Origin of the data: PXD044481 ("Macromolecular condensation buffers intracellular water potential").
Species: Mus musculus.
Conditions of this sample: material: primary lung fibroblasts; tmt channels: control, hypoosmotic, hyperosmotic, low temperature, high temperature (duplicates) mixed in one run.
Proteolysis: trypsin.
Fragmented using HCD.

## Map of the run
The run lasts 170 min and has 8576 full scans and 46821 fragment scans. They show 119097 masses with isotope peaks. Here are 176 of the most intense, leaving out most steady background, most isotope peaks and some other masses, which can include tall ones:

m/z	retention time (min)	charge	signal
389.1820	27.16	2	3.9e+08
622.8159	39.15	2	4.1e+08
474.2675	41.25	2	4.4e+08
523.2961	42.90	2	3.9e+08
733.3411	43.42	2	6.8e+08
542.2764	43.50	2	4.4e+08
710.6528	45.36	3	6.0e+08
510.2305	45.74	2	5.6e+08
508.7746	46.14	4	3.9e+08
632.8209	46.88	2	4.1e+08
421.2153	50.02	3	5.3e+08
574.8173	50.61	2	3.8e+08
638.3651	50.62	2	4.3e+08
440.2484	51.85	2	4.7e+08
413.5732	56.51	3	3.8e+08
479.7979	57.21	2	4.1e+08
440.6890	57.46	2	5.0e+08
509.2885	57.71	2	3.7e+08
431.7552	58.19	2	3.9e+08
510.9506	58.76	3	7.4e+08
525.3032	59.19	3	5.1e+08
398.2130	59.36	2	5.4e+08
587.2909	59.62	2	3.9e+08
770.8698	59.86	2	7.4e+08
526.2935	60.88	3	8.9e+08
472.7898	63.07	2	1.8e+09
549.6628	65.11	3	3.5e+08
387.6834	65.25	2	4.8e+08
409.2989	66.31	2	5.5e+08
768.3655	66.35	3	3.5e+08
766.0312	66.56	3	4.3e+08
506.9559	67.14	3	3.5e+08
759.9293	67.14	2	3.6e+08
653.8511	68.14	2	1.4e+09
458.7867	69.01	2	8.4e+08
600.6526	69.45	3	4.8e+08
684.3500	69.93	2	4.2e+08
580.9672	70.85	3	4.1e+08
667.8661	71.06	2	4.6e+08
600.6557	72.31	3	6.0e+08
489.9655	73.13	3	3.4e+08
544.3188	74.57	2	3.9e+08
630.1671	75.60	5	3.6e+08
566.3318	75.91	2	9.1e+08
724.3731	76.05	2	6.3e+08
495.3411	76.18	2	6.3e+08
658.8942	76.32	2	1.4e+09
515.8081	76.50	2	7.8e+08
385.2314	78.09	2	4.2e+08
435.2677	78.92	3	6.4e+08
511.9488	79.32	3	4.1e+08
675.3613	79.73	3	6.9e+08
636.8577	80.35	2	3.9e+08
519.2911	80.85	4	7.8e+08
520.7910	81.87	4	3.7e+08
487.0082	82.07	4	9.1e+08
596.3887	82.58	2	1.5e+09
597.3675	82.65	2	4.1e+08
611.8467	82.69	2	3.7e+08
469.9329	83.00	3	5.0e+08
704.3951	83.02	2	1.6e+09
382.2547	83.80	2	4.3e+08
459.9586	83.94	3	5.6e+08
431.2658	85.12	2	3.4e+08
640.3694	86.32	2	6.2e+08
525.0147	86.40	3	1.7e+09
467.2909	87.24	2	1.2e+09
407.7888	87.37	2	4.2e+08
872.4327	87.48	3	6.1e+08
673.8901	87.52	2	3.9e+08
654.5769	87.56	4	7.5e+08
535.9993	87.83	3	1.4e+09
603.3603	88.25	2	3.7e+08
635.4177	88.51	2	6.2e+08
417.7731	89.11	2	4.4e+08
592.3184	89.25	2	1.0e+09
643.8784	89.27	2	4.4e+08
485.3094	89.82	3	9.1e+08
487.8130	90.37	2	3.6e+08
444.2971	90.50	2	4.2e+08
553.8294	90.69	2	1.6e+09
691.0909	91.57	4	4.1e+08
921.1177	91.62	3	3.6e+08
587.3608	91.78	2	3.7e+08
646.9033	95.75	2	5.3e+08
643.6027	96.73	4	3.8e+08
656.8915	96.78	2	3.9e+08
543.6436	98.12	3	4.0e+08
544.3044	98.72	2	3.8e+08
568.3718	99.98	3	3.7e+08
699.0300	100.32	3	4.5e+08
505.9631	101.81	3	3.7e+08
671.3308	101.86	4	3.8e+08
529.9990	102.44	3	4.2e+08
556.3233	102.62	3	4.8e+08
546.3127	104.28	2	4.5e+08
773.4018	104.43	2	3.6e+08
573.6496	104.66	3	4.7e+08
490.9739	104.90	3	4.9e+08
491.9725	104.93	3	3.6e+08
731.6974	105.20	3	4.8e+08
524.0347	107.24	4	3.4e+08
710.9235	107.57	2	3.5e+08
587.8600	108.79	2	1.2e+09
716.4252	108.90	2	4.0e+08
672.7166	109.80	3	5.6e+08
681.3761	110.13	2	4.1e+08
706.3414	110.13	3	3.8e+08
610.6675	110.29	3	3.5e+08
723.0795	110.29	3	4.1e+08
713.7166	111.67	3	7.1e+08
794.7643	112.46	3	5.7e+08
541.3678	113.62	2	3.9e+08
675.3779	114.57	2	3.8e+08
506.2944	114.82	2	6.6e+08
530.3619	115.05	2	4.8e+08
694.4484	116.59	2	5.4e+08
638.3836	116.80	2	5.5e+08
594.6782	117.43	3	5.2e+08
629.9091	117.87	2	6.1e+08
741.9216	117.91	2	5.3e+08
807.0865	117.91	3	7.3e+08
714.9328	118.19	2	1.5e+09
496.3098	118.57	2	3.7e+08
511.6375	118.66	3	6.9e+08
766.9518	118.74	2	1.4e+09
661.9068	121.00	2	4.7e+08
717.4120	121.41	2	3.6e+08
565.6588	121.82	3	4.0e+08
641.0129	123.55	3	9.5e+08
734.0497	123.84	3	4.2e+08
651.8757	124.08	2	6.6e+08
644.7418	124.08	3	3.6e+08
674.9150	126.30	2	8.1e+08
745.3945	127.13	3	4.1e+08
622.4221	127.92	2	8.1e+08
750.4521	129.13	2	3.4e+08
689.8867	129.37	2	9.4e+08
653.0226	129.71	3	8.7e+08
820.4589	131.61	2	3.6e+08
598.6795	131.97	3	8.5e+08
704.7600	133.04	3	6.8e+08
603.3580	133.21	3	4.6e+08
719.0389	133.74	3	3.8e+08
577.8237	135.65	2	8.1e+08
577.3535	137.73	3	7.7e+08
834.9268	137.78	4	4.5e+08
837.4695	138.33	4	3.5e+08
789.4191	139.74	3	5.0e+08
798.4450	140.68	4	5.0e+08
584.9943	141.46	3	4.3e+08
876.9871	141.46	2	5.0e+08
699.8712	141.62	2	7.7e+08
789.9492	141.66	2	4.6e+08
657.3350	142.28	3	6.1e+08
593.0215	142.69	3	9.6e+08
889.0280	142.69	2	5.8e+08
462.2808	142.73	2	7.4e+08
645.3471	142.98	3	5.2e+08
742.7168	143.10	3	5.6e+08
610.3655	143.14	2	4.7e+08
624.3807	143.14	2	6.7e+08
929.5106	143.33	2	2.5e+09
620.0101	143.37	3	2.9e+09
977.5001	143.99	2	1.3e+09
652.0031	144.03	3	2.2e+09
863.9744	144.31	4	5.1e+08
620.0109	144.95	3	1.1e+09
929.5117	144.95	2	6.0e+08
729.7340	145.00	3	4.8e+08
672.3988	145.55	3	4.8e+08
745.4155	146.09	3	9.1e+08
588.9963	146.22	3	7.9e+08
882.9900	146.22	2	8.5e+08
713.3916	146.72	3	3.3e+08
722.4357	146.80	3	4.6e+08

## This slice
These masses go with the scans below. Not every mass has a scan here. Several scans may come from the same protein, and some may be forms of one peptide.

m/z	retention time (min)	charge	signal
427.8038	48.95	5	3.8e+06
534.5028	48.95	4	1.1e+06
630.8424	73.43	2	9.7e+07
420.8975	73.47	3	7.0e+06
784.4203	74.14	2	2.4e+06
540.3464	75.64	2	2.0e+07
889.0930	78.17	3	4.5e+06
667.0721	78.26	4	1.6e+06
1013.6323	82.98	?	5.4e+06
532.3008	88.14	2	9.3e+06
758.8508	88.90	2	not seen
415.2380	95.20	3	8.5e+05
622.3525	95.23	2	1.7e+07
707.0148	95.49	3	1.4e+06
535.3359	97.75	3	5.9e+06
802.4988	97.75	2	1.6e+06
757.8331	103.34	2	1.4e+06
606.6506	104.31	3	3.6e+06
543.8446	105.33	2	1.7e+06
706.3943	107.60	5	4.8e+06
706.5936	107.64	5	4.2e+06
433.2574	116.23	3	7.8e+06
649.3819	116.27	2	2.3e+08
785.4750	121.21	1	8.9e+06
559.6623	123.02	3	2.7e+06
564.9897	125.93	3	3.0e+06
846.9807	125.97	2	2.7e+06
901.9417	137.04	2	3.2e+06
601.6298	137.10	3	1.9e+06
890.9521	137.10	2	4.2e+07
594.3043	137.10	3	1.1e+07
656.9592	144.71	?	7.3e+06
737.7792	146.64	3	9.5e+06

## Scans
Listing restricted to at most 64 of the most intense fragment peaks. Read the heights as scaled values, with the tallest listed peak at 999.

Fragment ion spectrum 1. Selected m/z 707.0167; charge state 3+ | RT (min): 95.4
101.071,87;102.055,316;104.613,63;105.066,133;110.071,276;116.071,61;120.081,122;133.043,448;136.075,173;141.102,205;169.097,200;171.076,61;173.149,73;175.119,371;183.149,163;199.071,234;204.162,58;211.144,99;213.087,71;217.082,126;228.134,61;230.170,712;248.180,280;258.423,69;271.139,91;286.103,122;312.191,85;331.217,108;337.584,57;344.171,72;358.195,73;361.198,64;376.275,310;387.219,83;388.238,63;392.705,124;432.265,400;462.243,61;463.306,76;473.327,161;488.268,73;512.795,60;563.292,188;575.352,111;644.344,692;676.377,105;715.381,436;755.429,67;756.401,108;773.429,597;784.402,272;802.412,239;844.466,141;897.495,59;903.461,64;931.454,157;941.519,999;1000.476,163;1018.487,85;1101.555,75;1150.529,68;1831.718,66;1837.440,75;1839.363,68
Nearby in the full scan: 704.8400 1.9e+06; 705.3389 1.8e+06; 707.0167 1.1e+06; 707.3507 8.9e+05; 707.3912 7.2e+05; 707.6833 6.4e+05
What each peak is: 941.519 -> y8, 230.170 -> cleaved tag, 644.344 -> b4, 773.429 -> y6, 133.043 -> imm C(cam), 715.381 -> b5, 432.265 -> b2, 175.119 -> y1, 102.055 -> imm E, 784.402 -> b6-H2O, 802.412 -> b6, 199.071 -> SE-H2O internal, 141.102 -> PA-CO internal, 169.097 -> PA internal, 563.292 -> y4, 183.149 -> PL-CO internal, 1000.476 -> b8-H2O, 931.454 -> b7, 844.466 -> y7, 217.082 -> SE internal, 331.217 -> b1, 756.401 -> y6-NH3, 676.377 -> y5, 211.144 -> PL internal, 312.191 -> PLT internal, 1018.487 -> b8, 387.219 -> y6++, 1101.555 -> y9, 344.171 -> y2-NH3, 213.087 -> PD internal, 361.198 -> y2, 903.461 -> a7, 462.243 -> y3
Leading candidate: [+229.1629]-TTPDASESC[+57.0215]PAPLTTWR
Estimated confidence: 99%
From: Calmodulin-regulated spectrin-associated protein 1 (Camsap1, A2AHC3)

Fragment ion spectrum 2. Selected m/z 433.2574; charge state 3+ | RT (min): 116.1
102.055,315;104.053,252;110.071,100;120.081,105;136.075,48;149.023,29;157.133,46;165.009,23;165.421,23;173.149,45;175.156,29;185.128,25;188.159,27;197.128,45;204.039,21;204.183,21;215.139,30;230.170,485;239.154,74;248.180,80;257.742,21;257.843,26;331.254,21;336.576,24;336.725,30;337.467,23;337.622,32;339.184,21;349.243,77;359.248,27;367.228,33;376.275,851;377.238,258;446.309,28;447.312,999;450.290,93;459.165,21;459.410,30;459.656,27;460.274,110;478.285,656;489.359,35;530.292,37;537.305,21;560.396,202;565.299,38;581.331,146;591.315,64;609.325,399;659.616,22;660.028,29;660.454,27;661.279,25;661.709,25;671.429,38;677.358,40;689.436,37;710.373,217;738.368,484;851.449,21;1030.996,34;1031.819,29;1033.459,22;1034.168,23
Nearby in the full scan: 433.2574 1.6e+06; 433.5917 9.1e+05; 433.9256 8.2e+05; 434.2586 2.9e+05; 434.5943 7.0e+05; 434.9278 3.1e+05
What each peak is: 447.312 -> y2, 376.275 -> y1, 478.285 -> b2, 230.170 -> cleaved tag, 738.368 -> b4, 609.325 -> b3, 102.055 -> imm E, 377.238 -> b1, 104.053 -> imm M, 710.373 -> a4, 560.396 -> y3, 581.331 -> a3, 460.274 -> b2-H2O, 120.081 -> imm F, 450.290 -> a2, 349.243 -> a1, 591.315 -> b3-H2O, 157.133 -> LA-CO internal, 671.429 -> y4-H2O, 689.436 -> y4, 359.248 -> y1-NH3, 185.128 -> LA internal, 851.449 -> b5
Leading candidate: [+229.1629]-FTMELAK[+229.1629]
Estimated confidence: 99%
From: Glutamate dehydrogenase 1, mitochondrial (Glud1, P26443)

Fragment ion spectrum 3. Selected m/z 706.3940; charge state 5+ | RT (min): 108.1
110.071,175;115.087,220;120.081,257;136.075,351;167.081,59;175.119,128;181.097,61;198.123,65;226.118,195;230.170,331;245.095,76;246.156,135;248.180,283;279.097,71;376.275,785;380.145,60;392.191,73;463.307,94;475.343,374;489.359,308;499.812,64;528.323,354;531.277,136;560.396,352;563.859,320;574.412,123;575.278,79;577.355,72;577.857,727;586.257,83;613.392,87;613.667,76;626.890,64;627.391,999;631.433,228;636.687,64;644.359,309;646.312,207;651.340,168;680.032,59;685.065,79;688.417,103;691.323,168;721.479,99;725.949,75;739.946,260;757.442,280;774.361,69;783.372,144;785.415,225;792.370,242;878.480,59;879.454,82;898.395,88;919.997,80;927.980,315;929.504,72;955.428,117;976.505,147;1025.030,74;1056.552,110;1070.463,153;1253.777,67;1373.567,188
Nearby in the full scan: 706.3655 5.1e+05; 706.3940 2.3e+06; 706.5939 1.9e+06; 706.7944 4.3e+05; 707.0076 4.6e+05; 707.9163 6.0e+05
What each peak is: 627.391 -> b7++, 577.857 -> b6++, 528.323 -> b5++, 230.170 -> cleaved tag, 927.980 -> y17++, 739.946 -> b9++, 785.415 -> y14++, 651.340 -> y18+++, 976.505 -> y18++, 175.119 -> y1, 879.454 -> y16++, 1025.030 -> y19++, 1253.777 -> b7, 499.812 -> b4++
Leading candidate: [+229.1629]-K[+229.1629]WPQGVVPQPPPSTPATTEITTTPERPR via the M+1 peak
Estimated confidence: 90%
From: Multifunctional protein CAD (Cad, B2RQC6)

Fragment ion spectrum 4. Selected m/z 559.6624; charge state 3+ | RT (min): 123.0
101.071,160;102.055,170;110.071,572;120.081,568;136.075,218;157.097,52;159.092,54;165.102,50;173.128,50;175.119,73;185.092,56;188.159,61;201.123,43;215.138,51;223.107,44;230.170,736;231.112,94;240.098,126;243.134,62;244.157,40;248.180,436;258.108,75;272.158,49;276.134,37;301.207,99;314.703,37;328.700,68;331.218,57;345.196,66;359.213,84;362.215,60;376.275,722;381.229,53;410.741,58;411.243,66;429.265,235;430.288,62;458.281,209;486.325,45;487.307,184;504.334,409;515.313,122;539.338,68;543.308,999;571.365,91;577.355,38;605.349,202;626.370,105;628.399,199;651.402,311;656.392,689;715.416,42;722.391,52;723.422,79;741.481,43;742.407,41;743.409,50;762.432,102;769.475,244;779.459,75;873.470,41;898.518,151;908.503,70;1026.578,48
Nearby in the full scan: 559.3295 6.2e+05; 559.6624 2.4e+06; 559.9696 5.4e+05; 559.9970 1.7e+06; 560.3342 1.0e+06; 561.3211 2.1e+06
What each peak is: 543.308 -> b3, 230.170 -> cleaved tag, 376.275 -> y1, 656.392 -> b4, 120.081 -> imm F, 504.334 -> y2, 651.402 -> y3, 769.475 -> b5, 429.265 -> b2, 628.399 -> a4, 487.307 -> y2-NH3, 102.055 -> imm E, 101.071 -> imm Q, 898.518 -> b6, 240.098 -> EQ-H2O internal, 515.313 -> a3, 762.432 -> y4-NH3, 301.207 -> b1, 258.108 -> EQ internal, 779.459 -> y4, 908.503 -> y5, 243.134 -> LE internal, 215.138 -> LE-CO internal, 1026.578 -> b7, 486.325 -> y2-H2O, 741.481 -> a5, 244.157 -> y2-NH3++, 276.134 -> QF internal
Leading candidate: [+229.1629]-AQNLLEQFQK[+229.1629]
Estimated confidence: 99%
From: Ral guanine nucleotide dissociation stimulator-like 1 (Rgl1, Q60695)

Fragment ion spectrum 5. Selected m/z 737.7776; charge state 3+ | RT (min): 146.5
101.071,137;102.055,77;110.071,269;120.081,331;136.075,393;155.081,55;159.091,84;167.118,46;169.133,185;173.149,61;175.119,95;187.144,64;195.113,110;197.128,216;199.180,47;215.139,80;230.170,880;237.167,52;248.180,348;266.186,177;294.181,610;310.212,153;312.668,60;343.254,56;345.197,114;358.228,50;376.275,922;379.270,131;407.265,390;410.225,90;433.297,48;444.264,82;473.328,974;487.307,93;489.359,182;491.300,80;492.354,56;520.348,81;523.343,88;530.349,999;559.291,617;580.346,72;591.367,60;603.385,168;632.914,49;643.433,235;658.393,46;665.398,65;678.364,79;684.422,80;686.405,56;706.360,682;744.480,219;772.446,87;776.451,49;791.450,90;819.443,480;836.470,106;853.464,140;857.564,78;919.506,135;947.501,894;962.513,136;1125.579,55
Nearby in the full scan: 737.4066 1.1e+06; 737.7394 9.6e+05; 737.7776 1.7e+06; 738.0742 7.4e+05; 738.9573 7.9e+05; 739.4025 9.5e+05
What each peak is: 530.349 -> y3, 473.328 -> y2, 376.275 -> y1, 947.501 -> b6, 230.170 -> cleaved tag, 706.360 -> b4, 559.291 -> b3, 294.181 -> PPV internal, 819.443 -> b5, 407.265 -> PPVL internal, 120.081 -> imm F, 643.433 -> y4, 744.480 -> y5, 197.128 -> PV internal, 169.133 -> PV-CO internal, 310.212 -> PVL internal, 101.071 -> imm Q, 919.506 -> a6, 345.197 -> b1, 195.113 -> PP internal, 791.450 -> a5, 444.264 -> b2, 520.348 -> PPVLL internal, 215.139 -> LT internal, 678.364 -> a4, 857.564 -> y6, 187.144 -> LT-CO internal, 155.081 -> GP internal, 237.167 -> y2++, 167.118 -> PP-CO internal
Leading candidate: [+229.1629]-DVDFIQPPVLLTLGPK[+229.1629] via the M+1 peak
Estimated confidence: 99%
From: Progranulin (Grn, P28798)

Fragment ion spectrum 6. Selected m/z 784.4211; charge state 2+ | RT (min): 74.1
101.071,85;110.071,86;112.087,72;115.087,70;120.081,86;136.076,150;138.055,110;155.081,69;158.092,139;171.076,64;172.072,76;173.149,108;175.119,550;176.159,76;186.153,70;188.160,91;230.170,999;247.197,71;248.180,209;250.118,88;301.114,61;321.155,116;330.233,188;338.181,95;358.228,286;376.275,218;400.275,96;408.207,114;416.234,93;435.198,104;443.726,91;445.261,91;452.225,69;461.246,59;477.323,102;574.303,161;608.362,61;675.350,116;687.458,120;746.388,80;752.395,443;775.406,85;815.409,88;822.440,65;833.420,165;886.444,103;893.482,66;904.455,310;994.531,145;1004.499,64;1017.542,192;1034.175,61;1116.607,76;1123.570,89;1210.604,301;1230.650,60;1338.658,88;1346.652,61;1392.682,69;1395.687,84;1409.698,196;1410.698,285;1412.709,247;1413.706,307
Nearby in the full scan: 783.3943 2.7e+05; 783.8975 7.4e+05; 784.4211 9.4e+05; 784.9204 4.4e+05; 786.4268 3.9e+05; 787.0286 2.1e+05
What each peak is: 230.170 -> cleaved tag, 175.119 -> y1, 904.455 -> b7, 1210.604 -> y11, 358.228 -> b1, 1017.542 -> b8, 330.233 -> a1, 833.420 -> b6, 574.303 -> b3, 136.076 -> imm Y, 994.531 -> y9, 158.092 -> y1-NH3, 321.155 -> y2-NH3, 675.350 -> b4, 435.198 -> y3-NH3, 886.444 -> b7-H2O, 338.181 -> y2, 445.261 -> b2, 1123.570 -> y10, 815.409 -> b6-H2O, 101.071 -> imm Q, 775.406 -> precursor-H2O++, 746.388 -> b5, 1116.607 -> b9, 112.087 -> imm R-NH3, 452.225 -> y3, 893.482 -> y8, 822.440 -> y7, 1230.650 -> b10
Leading candidate: [+229.1629]-QSETASALVNYR
Estimated confidence: 90%
From: Intersectin-2 (Itsn2, Q9Z0R6)

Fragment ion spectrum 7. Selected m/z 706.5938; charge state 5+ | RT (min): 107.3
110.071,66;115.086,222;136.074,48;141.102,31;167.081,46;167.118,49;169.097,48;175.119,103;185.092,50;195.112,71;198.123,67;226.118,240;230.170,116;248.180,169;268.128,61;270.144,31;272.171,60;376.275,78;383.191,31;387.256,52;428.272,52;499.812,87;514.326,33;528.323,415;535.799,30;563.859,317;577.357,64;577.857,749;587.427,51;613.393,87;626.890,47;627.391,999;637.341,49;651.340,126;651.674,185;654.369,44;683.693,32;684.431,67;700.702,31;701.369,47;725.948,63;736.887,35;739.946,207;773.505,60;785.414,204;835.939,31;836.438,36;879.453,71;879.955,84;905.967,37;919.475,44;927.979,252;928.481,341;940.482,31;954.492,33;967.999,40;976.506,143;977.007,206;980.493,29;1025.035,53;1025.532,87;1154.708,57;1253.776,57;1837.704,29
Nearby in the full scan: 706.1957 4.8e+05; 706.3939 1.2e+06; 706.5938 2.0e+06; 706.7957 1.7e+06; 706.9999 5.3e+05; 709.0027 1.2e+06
What each peak is: 627.391 -> b7++, 577.857 -> b6++, 528.323 -> b5++, 928.481 -> y17++ isotope, 927.979 -> y17++, 226.118 -> PQ internal, 739.946 -> b9++, 977.007 -> y18++ isotope, 785.414 -> y14++, 651.674 -> y18+++ isotope, 976.506 -> y18++, 651.340 -> y18+++, 230.170 -> cleaved tag, 175.119 -> y1, 499.812 -> b4++, 1025.532 -> y19++ isotope, 879.955 -> y16++ isotope, 879.453 -> y16++, 195.112 -> PP internal, 198.123 -> PQ-CO internal, 773.505 -> b2, 272.171 -> y2, 1253.776 -> b7, 1154.708 -> b6, 1025.035 -> y19++, 387.256 -> b2++, 428.272 -> y3, 587.427 -> b1, 185.092 -> PS internal, 167.118 -> PP-CO internal, 637.341 -> y5-NH3, 169.097 -> PA internal, 701.369 -> y12++, 167.081 -> PS-H2O internal, 654.369 -> y5, 919.475 -> y17-NH3++, 967.999 -> y18-NH3++, 836.438 -> y15++ isotope, 736.887 -> y13++, 683.693 -> y19+++, 940.482 -> y8-NH3, 835.939 -> y15++, 383.191 -> PPST internal, 141.102 -> PA-CO internal, 270.144 -> TPA internal, 535.799 -> y9++
Leading candidate: [+229.1629]-K[+229.1629]WPQGVVPQPPPSTPATTEITTTPERPR via the M+2 peak
Estimated confidence: 99%
From: Multifunctional protein CAD (Cad, B2RQC6)

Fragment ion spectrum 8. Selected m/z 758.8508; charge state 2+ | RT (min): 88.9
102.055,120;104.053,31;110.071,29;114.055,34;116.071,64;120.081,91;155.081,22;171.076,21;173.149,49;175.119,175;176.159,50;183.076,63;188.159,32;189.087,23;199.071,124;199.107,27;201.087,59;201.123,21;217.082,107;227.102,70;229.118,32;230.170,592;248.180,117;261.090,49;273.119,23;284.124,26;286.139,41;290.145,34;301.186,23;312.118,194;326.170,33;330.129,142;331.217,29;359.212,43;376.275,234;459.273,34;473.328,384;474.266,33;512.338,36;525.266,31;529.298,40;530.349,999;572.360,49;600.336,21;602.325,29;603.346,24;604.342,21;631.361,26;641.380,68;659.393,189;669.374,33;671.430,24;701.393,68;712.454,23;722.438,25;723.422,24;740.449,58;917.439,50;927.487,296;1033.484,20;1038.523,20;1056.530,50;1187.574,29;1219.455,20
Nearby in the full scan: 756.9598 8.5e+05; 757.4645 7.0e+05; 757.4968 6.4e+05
What each peak is: 927.487 -> y8, 312.118 -> b3-H2O, 175.119 -> y1, 330.129 -> b3, 102.055 -> imm E, 701.393 -> y6, 183.076 -> b2-H2O, 201.087 -> b2, 1056.530 -> y9, 114.055 -> b1, 290.145 -> y2, 474.266 -> y4, 326.170 -> PEV internal, 104.053 -> imm M, 525.266 -> PEVQA internal, 602.325 -> y5, 1187.574 -> y10, 273.119 -> y2-NH3, 1038.523 -> y9-H2O
Leading candidate: [+42.0106]-ASEMEPEVQAIDR
Estimated confidence: 99%
From: E3 ubiquitin-protein ligase UBR2 (Ubr2, Q6WKZ8)

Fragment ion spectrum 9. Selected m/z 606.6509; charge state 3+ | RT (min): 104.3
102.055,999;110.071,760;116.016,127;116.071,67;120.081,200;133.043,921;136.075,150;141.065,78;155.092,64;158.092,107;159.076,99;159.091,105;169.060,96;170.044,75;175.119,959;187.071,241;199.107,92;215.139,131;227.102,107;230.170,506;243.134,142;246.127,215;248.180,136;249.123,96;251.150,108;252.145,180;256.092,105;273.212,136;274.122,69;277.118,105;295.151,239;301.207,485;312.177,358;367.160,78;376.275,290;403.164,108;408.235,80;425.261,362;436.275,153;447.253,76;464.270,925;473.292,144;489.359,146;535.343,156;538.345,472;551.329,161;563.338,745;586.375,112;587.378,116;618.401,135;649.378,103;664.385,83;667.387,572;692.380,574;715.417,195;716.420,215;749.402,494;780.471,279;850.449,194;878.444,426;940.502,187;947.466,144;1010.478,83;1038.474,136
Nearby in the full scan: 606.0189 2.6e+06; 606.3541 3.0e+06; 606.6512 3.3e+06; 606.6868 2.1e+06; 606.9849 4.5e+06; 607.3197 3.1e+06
What each peak is: 102.055 -> imm E, 175.119 -> y1, 464.270 -> b2, 133.043 -> imm C(cam), 110.071 -> imm H, 563.338 -> b3, 692.380 -> b4, 667.387 -> y5, 230.170 -> cleaved tag, 749.402 -> b5, 301.207 -> b1, 538.345 -> y4, 878.444 -> b6, 425.261 -> y3, 312.177 -> y2, 780.471 -> y6, 187.071 -> EG internal, 295.151 -> y2-NH3, 246.127 -> C[+57.0215]L-CO internal, 850.449 -> a6, 940.502 -> y7, 535.343 -> a3, 436.275 -> a2, 136.075 -> imm Y, 243.134 -> LE internal, 273.212 -> a1, 1038.474 -> b7, 215.139 -> LE-CO internal, 403.164 -> EC[+57.0215]L internal, 251.150 -> LH internal, 158.092 -> y1-NH3, 649.378 -> y5-H2O, 159.076 -> EG-CO internal, 169.060 -> EG-H2O internal, 664.385 -> a4, 1010.478 -> a7, 408.235 -> y3-NH3, 274.122 -> C[+57.0215]L internal
Leading candidate: [+229.1629]-AYVEGEC[+57.0215]LELLHR
Estimated confidence: 99%
From: Histocompatibility 2, M region locus 3 (H2-M3, Q31093)
Another precursor seems to contribute: [+229.1629]-GSVLEPEGTVEIK[+229.1629] [z=3] - 376.275 -> y1, 473.292 -> b3, 489.359 -> y2, 586.375 -> b4, 618.401 -> y3, 715.417 -> b5

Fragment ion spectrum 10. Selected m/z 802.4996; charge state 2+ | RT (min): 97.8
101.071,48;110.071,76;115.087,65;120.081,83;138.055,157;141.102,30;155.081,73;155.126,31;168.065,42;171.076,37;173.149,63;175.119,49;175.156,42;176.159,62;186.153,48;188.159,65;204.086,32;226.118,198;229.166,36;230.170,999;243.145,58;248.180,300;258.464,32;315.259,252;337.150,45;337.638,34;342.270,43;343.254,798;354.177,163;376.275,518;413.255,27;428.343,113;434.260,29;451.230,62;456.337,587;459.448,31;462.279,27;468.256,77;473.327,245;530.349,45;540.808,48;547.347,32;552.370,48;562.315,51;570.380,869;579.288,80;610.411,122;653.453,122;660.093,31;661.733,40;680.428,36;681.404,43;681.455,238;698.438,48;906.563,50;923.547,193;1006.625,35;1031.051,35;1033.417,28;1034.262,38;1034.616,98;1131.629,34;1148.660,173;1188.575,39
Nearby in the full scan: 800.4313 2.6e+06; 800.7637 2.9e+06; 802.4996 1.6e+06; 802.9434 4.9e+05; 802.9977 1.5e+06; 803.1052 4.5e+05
What each peak is: 230.170 -> cleaved tag, 570.380 -> y3, 343.254 -> b1, 456.337 -> b2, 376.275 -> y1, 315.259 -> a1, 473.327 -> y2, 226.118 -> PQ internal, 923.547 -> y6, 1148.660 -> y9, 354.177 -> PQQ internal, 610.411 -> b4, 428.343 -> a2, 1034.616 -> b8, 579.288 -> PGAPQQ internal, 155.081 -> PG internal, 451.230 -> PQQP internal, 906.563 -> b7, 101.071 -> imm Q, 698.438 -> y4, 552.370 -> y3-H2O, 680.428 -> y4-H2O, 1006.625 -> a8, 1131.629 -> y9-NH3, 462.279 -> y6++
Leading candidate: [+229.1629]-LLPGAPQQPPK[+229.1629]
Estimated confidence: 99%
From: Synaptojanin-2 (Synj2, Q9D2G5)

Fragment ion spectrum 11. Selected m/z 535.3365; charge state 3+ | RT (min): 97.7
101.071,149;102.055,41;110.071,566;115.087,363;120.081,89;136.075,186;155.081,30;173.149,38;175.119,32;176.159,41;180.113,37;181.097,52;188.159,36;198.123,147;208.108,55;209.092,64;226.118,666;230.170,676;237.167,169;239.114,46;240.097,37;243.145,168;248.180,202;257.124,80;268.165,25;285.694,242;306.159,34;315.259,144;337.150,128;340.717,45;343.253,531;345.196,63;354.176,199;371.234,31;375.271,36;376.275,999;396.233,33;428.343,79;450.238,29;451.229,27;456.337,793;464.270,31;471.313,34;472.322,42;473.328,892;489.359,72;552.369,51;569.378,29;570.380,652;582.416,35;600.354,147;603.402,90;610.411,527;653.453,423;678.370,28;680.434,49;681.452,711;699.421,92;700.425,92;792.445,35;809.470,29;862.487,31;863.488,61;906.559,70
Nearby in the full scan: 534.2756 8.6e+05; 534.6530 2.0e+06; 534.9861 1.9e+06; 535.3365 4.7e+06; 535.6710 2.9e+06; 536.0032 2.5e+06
Same neutral mass as scan 10, in a different charge state and at about the same time. The peaks in common include scan 10's b1, b2, b4, b7, y1, y2 and y3.
What each peak is: 376.275 -> y1, 473.328 -> y2, 456.337 -> b2, 681.452 -> b5, 230.170 -> cleaved tag, 226.118 -> PQ internal, 570.380 -> y3, 343.253 -> b1, 610.411 -> b4, 653.453 -> a5, 285.694 -> y3++, 354.176 -> PQQ internal, 237.167 -> y2++, 101.071 -> imm Q, 198.123 -> PQ-CO internal, 315.259 -> a1, 257.124 -> QQ internal, 428.343 -> a2, 906.559 -> b7, 552.369 -> y3-H2O, 582.416 -> a4, 155.081 -> PG internal, 809.470 -> y5-NH3, 451.229 -> PQQP internal, 268.165 -> LPG internal
Leading candidate: [+229.1629]-LLPGAPQQPPK[+229.1629]
Estimated confidence: 99%
From: Synaptojanin-2 (Synj2, Q9D2G5)

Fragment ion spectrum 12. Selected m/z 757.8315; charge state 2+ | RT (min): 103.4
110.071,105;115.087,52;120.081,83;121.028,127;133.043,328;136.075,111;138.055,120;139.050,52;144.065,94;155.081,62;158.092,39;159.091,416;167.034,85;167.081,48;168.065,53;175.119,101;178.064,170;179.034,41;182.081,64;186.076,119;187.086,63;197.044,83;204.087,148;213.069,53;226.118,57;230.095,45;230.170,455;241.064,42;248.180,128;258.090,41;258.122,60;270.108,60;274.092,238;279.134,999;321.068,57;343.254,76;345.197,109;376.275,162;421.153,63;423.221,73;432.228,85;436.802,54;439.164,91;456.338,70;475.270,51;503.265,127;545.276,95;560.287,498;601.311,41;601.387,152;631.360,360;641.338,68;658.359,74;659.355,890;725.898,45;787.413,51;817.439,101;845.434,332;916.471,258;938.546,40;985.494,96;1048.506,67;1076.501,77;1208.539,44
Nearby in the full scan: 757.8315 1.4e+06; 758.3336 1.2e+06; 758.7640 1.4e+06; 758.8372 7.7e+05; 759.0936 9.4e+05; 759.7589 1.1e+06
What each peak is: 279.134 -> y2, 659.355 -> b5, 560.287 -> b4, 230.170 -> cleaved tag, 159.091 -> imm W, 631.360 -> a5, 845.434 -> b6, 133.043 -> imm C(cam), 916.471 -> b7, 503.265 -> b3, 136.075 -> imm Y, 345.197 -> b1, 817.439 -> a6, 439.164 -> y3, 432.228 -> b2, 1076.501 -> b8, 641.338 -> b5-H2O, 1048.506 -> a8, 182.081 -> y1, 421.153 -> y3-H2O, 258.122 -> WA internal, 321.068 -> C[+57.0215]C[+57.0215] internal, 475.270 -> a3, 230.095 -> C[+57.0215]P-CO internal, 258.090 -> C[+57.0215]P internal
Leading candidate: [+229.1629]-DSAGVWAC[+57.0215]C[+57.0215]PY
Estimated confidence: 99%
From: Progranulin (Grn, P28798)

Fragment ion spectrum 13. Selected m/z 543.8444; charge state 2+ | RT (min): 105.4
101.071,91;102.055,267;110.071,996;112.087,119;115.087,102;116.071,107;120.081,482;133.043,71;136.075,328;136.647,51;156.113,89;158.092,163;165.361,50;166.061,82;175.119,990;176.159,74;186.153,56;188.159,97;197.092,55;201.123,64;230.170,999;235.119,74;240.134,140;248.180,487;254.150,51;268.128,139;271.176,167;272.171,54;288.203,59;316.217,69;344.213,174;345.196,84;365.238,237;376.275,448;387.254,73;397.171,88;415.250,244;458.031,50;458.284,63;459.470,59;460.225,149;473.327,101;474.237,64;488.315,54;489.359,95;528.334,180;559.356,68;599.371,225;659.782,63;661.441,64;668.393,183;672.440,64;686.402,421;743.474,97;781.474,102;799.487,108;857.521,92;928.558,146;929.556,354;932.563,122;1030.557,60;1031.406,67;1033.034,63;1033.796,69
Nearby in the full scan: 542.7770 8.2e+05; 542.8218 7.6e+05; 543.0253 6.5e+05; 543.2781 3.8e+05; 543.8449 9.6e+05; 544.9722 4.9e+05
What each peak is: 230.170 -> cleaved tag, 175.119 -> y1, 686.402 -> b5, 415.250 -> b2, 599.371 -> b4, 668.393 -> b5-H2O, 528.334 -> b3, 344.213 -> b1, 271.176 -> y2-NH3, 158.092 -> y1-NH3, 112.087 -> imm R-NH3, 799.487 -> b6, 781.474 -> b6-H2O, 743.474 -> y7, 387.254 -> a2, 316.217 -> a1, 559.356 -> y5, 672.440 -> y6, 288.203 -> y2, 488.315 -> y4
Leading candidate: [+229.1629]-NAIASILR
Estimated confidence: 99%
From: Ral guanine nucleotide dissociation stimulator-like 1 (Rgl1, Q60695)

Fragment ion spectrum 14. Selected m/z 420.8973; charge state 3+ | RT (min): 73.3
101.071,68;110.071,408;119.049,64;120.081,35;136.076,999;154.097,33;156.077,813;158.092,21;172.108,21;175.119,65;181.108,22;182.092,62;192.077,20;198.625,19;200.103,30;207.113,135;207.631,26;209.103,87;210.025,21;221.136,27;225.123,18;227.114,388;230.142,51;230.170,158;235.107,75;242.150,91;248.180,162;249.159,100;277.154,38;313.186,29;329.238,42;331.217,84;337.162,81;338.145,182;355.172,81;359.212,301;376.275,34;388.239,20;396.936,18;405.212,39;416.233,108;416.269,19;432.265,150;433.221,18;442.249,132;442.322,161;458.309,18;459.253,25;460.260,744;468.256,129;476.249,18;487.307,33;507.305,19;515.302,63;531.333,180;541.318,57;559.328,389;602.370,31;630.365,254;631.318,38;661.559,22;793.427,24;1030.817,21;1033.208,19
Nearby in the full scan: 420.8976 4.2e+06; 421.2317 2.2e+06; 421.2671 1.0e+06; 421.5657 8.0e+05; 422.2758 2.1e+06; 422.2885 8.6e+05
What each peak is: 136.076 -> imm Y, 156.077 -> y1, 460.260 -> b2, 110.071 -> imm H, 559.328 -> b3, 227.114 -> y2, 359.212 -> b1, 630.365 -> b4, 338.145 -> y3-NH3, 531.333 -> a3, 230.170 -> cleaved tag, 432.265 -> a2, 207.113 -> AY-CO internal, 442.249 -> b2-H2O, 468.256 -> y4, 249.159 -> YL-CO internal, 242.150 -> LQ internal, 209.103 -> y2-H2O, 331.217 -> a1, 337.162 -> y3-H2O, 355.172 -> y3, 235.107 -> AY internal, 101.071 -> imm Q, 541.318 -> b3-H2O, 405.212 -> YLQ internal, 631.318 -> y5, 277.154 -> YL internal, 602.370 -> a4, 200.103 -> QA internal, 313.186 -> LQA internal, 793.427 -> b5, 172.108 -> QA-CO internal, 476.249 -> AYLQ internal
Leading candidate: [+229.1629]-ETVAYLQAH
Estimated confidence: 99%
From: Rho GTPase-activating protein 1 (Arhgap1, Q5FWK3)

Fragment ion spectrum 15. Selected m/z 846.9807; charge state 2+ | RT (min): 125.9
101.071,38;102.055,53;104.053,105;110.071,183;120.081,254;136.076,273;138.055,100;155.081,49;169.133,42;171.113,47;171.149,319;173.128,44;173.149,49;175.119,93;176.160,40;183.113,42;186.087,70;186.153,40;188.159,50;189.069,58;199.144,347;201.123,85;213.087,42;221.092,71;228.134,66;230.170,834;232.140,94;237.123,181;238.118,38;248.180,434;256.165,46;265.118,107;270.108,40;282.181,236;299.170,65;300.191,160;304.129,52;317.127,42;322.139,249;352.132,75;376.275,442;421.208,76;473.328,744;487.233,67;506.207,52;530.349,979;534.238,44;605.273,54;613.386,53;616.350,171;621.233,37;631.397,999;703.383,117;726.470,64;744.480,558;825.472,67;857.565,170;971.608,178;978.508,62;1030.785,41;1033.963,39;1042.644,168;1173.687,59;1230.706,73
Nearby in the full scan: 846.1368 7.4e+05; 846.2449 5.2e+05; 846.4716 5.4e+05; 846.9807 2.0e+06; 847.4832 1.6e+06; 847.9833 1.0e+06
What each peak is: 631.397 -> y4, 530.349 -> y3, 230.170 -> cleaved tag, 473.328 -> y2, 744.480 -> y5, 376.275 -> y1, 199.144 -> b2, 171.149 -> a2, 136.076 -> imm Y, 322.139 -> TYG internal, 282.181 -> b3-H2O, 237.123 -> TY-CO internal, 971.608 -> y7, 857.565 -> y6, 1042.644 -> y8, 300.191 -> b3, 265.118 -> TY internal, 104.053 -> imm M, 201.123 -> VT internal, 421.208 -> VTYG internal, 352.132 -> YGM internal, 1230.706 -> y10, 221.092 -> YG internal, 186.087 -> AN internal, 228.134 -> NL internal, 299.170 -> ANL internal, 726.470 -> y5-H2O, 1173.687 -> y9, 189.069 -> GM internal, 613.386 -> y4-H2O, 304.129 -> TYG-H2O internal, 155.081 -> GP internal, 173.128 -> VT-CO internal, 317.127 -> MAN internal, 183.113 -> VT-H2O internal
Leading candidate: VVTYGMANLLTGPK[+229.1629]
Estimated confidence: 99%
From: Synaptic vesicle membrane protein VAT-1 homolog (Vat1, Q62465)

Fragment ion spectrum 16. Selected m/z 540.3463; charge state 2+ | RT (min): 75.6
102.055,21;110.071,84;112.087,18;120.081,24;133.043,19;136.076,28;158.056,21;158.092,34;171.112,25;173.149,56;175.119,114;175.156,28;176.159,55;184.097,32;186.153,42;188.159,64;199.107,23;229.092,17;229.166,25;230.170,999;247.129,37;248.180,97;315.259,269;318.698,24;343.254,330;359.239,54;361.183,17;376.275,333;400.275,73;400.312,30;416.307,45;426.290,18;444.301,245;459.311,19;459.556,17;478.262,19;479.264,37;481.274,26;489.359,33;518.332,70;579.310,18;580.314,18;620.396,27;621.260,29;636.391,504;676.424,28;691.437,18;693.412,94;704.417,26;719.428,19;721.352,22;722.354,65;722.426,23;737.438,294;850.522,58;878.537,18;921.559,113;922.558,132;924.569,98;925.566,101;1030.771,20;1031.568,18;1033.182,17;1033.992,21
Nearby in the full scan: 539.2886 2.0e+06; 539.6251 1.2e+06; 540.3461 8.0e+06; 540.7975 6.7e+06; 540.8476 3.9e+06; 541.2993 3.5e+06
What each peak is: none made
Leading candidate: none found

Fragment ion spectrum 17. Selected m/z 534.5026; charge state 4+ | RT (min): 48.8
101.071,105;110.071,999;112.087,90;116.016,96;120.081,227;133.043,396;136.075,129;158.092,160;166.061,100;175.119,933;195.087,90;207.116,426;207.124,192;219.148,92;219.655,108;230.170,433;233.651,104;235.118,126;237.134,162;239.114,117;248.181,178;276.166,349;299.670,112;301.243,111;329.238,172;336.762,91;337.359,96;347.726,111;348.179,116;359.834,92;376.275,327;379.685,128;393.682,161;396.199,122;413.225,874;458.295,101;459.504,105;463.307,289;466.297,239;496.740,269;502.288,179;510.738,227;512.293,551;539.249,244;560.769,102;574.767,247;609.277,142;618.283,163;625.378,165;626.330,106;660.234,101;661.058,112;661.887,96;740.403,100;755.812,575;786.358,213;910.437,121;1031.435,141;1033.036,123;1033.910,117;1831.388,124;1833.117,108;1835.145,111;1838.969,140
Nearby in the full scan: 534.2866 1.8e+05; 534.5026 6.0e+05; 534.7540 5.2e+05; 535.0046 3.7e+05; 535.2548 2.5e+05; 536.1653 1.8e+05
What each peak is: 110.071 -> imm H, 175.119 -> y1, 413.225 -> y3, 755.812 -> b11++, 512.293 -> y4, 230.170 -> cleaved tag, 207.116 -> y3++, 133.043 -> imm C(cam), 276.166 -> y2, 574.767 -> b8++, 539.249 -> b7++, 466.297 -> b2, 510.738 -> b6++, 786.358 -> b4, 207.124 -> PH-CO internal, 329.238 -> b1, 625.378 -> y5, 618.283 -> b9++, 237.134 -> VH internal, 393.682 -> b4++, 158.092 -> y1-NH3, 609.277 -> b9-H2O++, 235.118 -> PH internal, 396.199 -> y3-NH3, 239.114 -> HT internal, 301.243 -> a1, 626.330 -> b3, 233.651 -> b2++, 740.403 -> y6, 359.834 -> b7+++, 195.087 -> HG internal, 112.087 -> imm R-NH3
Leading candidate: [+229.1629]-VHC[+57.0215]C[+57.0215]PHGASC[+57.0215]DLVHTR
Estimated confidence: 99%
From: Progranulin (Grn, P28798)

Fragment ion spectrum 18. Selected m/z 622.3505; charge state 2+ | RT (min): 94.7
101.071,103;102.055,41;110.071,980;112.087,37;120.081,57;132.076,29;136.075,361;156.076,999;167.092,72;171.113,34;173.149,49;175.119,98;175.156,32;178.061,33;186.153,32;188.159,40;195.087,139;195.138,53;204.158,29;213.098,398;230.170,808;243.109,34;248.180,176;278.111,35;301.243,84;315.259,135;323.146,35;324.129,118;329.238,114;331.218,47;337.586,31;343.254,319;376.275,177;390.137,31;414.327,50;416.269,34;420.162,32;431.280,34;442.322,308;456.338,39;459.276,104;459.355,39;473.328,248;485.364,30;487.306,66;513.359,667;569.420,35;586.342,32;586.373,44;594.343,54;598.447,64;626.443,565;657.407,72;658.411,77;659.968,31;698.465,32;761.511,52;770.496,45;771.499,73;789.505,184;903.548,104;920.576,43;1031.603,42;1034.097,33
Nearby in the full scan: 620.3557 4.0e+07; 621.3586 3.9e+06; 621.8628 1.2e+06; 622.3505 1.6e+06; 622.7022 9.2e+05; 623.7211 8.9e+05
What each peak is: 156.076 -> y1, 110.071 -> imm H, 230.170 -> cleaved tag, 513.359 -> b3, 626.443 -> b4, 213.098 -> y2, 136.075 -> imm Y, 343.254 -> b1, 442.322 -> b2, 789.505 -> b5, 195.087 -> y2-H2O, 315.259 -> a1, 324.129 -> y3-NH3, 903.548 -> b6, 101.071 -> imm Q, 771.499 -> b5-H2O, 598.447 -> a4, 761.511 -> a5, 414.327 -> a2, 1031.603 -> b7, 278.111 -> YN internal, 323.146 -> y3-H2O, 243.109 -> NQ internal, 171.113 -> VA internal, 485.364 -> a3
Leading candidate: [+229.1629]-LVALYNQGH
Estimated confidence: 99%
From: Synaptic vesicle membrane protein VAT-1 homolog (Vat1, Q62465)

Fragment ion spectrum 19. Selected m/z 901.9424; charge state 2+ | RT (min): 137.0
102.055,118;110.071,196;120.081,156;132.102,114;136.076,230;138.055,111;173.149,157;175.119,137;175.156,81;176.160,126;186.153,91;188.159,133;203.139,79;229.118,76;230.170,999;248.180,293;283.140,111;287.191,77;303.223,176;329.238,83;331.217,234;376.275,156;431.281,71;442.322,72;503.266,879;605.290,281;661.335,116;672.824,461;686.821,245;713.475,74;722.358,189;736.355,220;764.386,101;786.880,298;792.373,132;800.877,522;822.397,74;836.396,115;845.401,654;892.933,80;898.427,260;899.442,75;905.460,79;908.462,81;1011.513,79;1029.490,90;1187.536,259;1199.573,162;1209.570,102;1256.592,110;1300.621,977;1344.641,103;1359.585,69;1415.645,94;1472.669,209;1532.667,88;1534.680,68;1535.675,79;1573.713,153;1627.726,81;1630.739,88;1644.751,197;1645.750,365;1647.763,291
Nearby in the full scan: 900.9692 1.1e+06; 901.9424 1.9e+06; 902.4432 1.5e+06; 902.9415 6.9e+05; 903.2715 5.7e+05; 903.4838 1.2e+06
What each peak is: 230.170 -> cleaved tag, 1300.621 -> y12, 503.266 -> b3, 898.427 -> y8, 331.217 -> b1, 136.076 -> imm Y, 1472.669 -> y14, 303.223 -> a1, 1199.573 -> y11, 792.373 -> b6, 661.335 -> b5, 132.102 -> y1, 283.140 -> PAN internal, 764.386 -> a6, 1415.645 -> y13, 892.933 -> precursor-H2O++, 203.139 -> y2, 905.460 -> b7, 1011.513 -> y9
Leading candidate: [+229.1629]-TGDTGMLPANYVEAI with a sodium ion in place of a proton (+21.982 Da) (unlocalised)
Estimated confidence: 90%
From: LIM and SH3 domain protein 1 (Lasp1, Q61792)

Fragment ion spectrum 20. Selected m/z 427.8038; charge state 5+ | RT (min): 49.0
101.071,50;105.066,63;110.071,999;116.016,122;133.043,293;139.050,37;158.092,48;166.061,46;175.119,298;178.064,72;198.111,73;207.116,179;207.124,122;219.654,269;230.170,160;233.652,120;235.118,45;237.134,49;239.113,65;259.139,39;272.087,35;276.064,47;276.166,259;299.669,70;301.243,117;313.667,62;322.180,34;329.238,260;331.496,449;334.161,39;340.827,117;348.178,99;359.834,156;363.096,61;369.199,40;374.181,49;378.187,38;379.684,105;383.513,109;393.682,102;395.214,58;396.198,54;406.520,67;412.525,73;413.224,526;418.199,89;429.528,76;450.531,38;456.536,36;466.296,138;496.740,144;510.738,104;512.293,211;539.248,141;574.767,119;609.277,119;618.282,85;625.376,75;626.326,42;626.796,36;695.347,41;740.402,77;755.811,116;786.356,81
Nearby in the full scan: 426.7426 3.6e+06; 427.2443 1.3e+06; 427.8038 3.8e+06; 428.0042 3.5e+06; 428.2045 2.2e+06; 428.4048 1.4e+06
Same neutral mass as scan 17, at another charge and at about the same time. Shared peaks include that scan's b11++, y1, y2, y3, y3++, y4, y5 and y6.
What each peak is: 110.071 -> imm H, 413.224 -> y3, 175.119 -> y1, 133.043 -> imm C(cam), 329.238 -> b1, 276.166 -> y2, 512.293 -> y4, 207.116 -> y3++, 230.170 -> cleaved tag, 359.834 -> b7+++, 539.248 -> b7++, 466.296 -> b2, 207.124 -> PH-CO internal, 233.652 -> b2++, 609.277 -> b9-H2O++, 574.767 -> b8++, 340.827 -> b6+++, 301.243 -> a1, 755.811 -> b11++, 383.513 -> b8+++, 510.738 -> b6++, 393.682 -> b4++, 418.199 -> y11+++, 618.282 -> b9++, 786.356 -> b4, 740.402 -> y6, 625.376 -> y5, 198.111 -> y3-H2O++, 412.525 -> b9+++, 239.113 -> HT internal, 313.667 -> b3++, 363.096 -> SC[+57.0215]D internal, 395.214 -> y3-H2O, 396.198 -> y3-NH3, 237.134 -> VH internal, 158.092 -> y1-NH3, 276.064 -> C[+57.0215]D internal, 235.118 -> PH internal, 626.326 -> b3, 259.139 -> y2-NH3, 626.796 -> y11++
Leading candidate: [+229.1629]-VHC[+57.0215]C[+57.0215]PHGASC[+57.0215]DLVHTR
Estimated confidence: 99%
From: Progranulin (Grn, P28798)

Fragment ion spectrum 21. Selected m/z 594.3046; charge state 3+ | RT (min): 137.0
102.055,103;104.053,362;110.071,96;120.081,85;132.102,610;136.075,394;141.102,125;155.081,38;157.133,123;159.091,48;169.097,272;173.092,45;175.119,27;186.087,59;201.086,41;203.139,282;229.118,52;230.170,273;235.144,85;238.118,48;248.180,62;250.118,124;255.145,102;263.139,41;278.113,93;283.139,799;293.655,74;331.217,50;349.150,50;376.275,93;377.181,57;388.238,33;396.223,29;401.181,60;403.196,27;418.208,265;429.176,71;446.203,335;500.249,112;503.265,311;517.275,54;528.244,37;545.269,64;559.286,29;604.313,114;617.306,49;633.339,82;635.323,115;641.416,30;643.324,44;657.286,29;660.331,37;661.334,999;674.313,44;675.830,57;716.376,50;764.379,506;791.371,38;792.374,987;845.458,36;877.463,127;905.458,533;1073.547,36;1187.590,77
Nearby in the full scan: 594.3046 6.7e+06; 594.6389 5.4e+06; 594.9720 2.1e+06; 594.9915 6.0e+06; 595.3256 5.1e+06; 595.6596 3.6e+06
Compared with scan 19, the neutral mass is about 21.98 Da lighter. Recurring here: scan 19's b1, b3, b5, b6, b7, y1 and y2.
What each peak is: 661.334 -> b5, 792.374 -> b6, 283.139 -> PAN internal, 132.102 -> y1, 905.458 -> b7, 764.379 -> a6, 136.075 -> imm Y, 104.053 -> imm M, 446.203 -> PANY internal, 503.265 -> b3, 203.139 -> y2, 230.170 -> cleaved tag, 169.097 -> PA internal, 877.463 -> a7, 141.102 -> PA-CO internal, 250.118 -> NY-CO internal, 604.313 -> b4, 102.055 -> imm E, 278.113 -> NY internal, 235.144 -> YV-CO internal, 633.339 -> a5, 1187.590 -> b10, 545.269 -> PANYV internal, 186.087 -> AN internal, 377.181 -> NYV internal, 229.118 -> VE internal, 331.217 -> b1, 349.150 -> ANY internal, 173.092 -> EA-CO internal, 674.313 -> PANYVE internal, 643.324 -> b5-H2O, 201.086 -> EA internal, 263.139 -> YV internal, 1073.547 -> b9, 388.238 -> b2, 396.223 -> LPAN internal
Leading candidate: [+229.1629]-TGDTGMLPANYVEAI
Estimated confidence: 99%
From: LIM and SH3 domain protein 1 (Lasp1, Q61792)

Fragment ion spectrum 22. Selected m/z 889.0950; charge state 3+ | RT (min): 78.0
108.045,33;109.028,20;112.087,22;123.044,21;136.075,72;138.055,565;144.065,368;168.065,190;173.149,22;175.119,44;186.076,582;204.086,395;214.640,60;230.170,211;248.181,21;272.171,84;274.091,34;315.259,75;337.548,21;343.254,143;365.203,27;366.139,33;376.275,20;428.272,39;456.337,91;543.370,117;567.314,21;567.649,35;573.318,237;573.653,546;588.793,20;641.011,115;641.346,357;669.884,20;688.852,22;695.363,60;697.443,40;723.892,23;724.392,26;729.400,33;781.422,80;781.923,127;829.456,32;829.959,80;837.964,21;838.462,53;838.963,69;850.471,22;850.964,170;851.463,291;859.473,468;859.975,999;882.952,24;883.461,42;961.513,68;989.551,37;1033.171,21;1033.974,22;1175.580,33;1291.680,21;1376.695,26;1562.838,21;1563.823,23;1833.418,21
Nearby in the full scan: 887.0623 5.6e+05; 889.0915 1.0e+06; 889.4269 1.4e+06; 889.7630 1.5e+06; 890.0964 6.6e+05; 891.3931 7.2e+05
What each peak is: 186.076 -> ox HexNAc-H2O, 138.055 -> ox HexNAc fragment, 859.473 -> Y0++, 204.086 -> ox HexNAc, 144.065 -> ox HexNAc fragment, 573.318 -> Y0+++, 230.170 -> cleaved tag, 168.065 -> ox HexNAc-2H2O, 343.254 -> b1, 543.370 -> b3, 641.011 -> Y1+++, 456.337 -> b2, 272.171 -> y2, 315.259 -> a1, 136.075 -> imm Y, 214.640 -> y3++, 175.119 -> y1, 697.443 -> b5, 428.272 -> y3, 989.551 -> b7, 274.091 -> ox NeuAc-H2O, 366.139 -> ox HexHexNAc, 1175.580 -> y10, 729.400 -> y6, 365.203 -> y6++, 724.392 -> b11++ isotope, 723.892 -> b11++, 112.087 -> imm R-NH3
Leading candidate: [+229.1629]-ILSPGYEATERPR and O-linked sugar of composition HexNAc1Hex1NeuAc2 (+947.323 Da), position not fixed by the fragments
Estimated confidence: 90%
From: Nidogen-1 (Nid1, P10493)

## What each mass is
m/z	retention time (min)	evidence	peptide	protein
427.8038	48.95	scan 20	[+229.1629]-VHC[+57.0215]C[+57.0215]PHGASC[+57.0215]DLVHTR	Grn
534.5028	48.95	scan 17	[+229.1629]-VHC[+57.0215]C[+57.0215]PHGASC[+57.0215]DLVHTR	Grn
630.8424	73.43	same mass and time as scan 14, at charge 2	[+229.1629]-ETVAYLQAH	Arhgap1
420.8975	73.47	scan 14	[+229.1629]-ETVAYLQAH	Arhgap1
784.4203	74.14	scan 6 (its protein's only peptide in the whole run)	[+229.1629]-QSETASALVNYR	Itsn2 (rests on one peptide)
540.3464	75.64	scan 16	unknown	-
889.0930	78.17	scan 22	[+229.1629]-ILSPGYEATERPR + O-linked sugar of composition HexNAc1Hex1NeuAc2 (+947.323 Da) (site open)	Nid1
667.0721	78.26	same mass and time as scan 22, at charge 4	[+229.1629]-ILSPGYEATERPR + O-linked sugar of composition HexNAc1Hex1NeuAc2 (+947.323 Da) (site open)	Nid1
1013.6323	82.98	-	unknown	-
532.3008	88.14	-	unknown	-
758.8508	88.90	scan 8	[+42.0106]-ASEMEPEVQAIDR	Ubr2
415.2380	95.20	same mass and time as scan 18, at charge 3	[+229.1629]-LVALYNQGH	Vat1
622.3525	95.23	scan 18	[+229.1629]-LVALYNQGH	Vat1
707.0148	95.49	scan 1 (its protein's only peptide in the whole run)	[+229.1629]-TTPDASESC[+57.0215]PAPLTTWR	Camsap1 (rests on one peptide)
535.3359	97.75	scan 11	[+229.1629]-LLPGAPQQPPK[+229.1629]	Synj2
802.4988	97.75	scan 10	[+229.1629]-LLPGAPQQPPK[+229.1629]	Synj2
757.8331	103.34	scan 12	[+229.1629]-DSAGVWAC[+57.0215]C[+57.0215]PY	Grn
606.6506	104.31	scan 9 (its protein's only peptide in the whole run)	[+229.1629]-AYVEGEC[+57.0215]LELLHR	H2-M3 (rests on one peptide)
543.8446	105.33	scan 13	[+229.1629]-NAIASILR	Rgl1
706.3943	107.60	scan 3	[+229.1629]-K[+229.1629]WPQGVVPQPPPSTPATTEITTTPERPR via the M+1 peak	Cad
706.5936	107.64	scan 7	[+229.1629]-K[+229.1629]WPQGVVPQPPPSTPATTEITTTPERPR via the M+2 peak	Cad
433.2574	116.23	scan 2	[+229.1629]-FTMELAK[+229.1629]	Glud1
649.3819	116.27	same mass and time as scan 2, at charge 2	[+229.1629]-FTMELAK[+229.1629]	Glud1
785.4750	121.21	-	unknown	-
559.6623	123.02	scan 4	[+229.1629]-AQNLLEQFQK[+229.1629]	Rgl1
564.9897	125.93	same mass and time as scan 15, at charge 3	VVTYGMANLLTGPK[+229.1629]	Vat1
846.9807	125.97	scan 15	VVTYGMANLLTGPK[+229.1629]	Vat1
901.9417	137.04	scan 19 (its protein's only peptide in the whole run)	[+229.1629]-TGDTGMLPANYVEAI, carrying a sodium ion in place of a proton (+21.982 Da) at an undetermined site	Lasp1 (rests on one peptide)
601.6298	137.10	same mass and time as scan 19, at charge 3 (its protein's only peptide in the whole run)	[+229.1629]-TGDTGMLPANYVEAI and a sodium ion in place of a proton (+21.982 Da), position not fixed by the fragments	Lasp1 (rests on one peptide)
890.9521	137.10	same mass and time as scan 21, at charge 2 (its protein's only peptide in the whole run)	[+229.1629]-TGDTGMLPANYVEAI	Lasp1 (rests on one peptide)
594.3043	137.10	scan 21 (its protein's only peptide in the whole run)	[+229.1629]-TGDTGMLPANYVEAI	Lasp1 (rests on one peptide)
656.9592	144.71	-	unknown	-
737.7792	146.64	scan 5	[+229.1629]-DVDFIQPPVLLTLGPK[+229.1629] via the M+1 peak	Grn

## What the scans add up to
- Scans 4 and 13: 2 peptides of Ral guanine nucleotide dissociation stimulator-like 1 (Rgl1, Q60695). These scans cover residues 142-149 and 188-197 of its 768 residues.
- Scans 5, 12, 17 and 20: 3 peptides of Progranulin (Grn, P28798). These scans cover residues 161-176, 496-511 and 532-542 of its 589 residues.
- Scans 15 and 18: 2 peptides of Synaptic vesicle membrane protein VAT-1 homolog (Vat1, Q62465). These scans cover residues 295-308 and 358-366 of its 406 residues.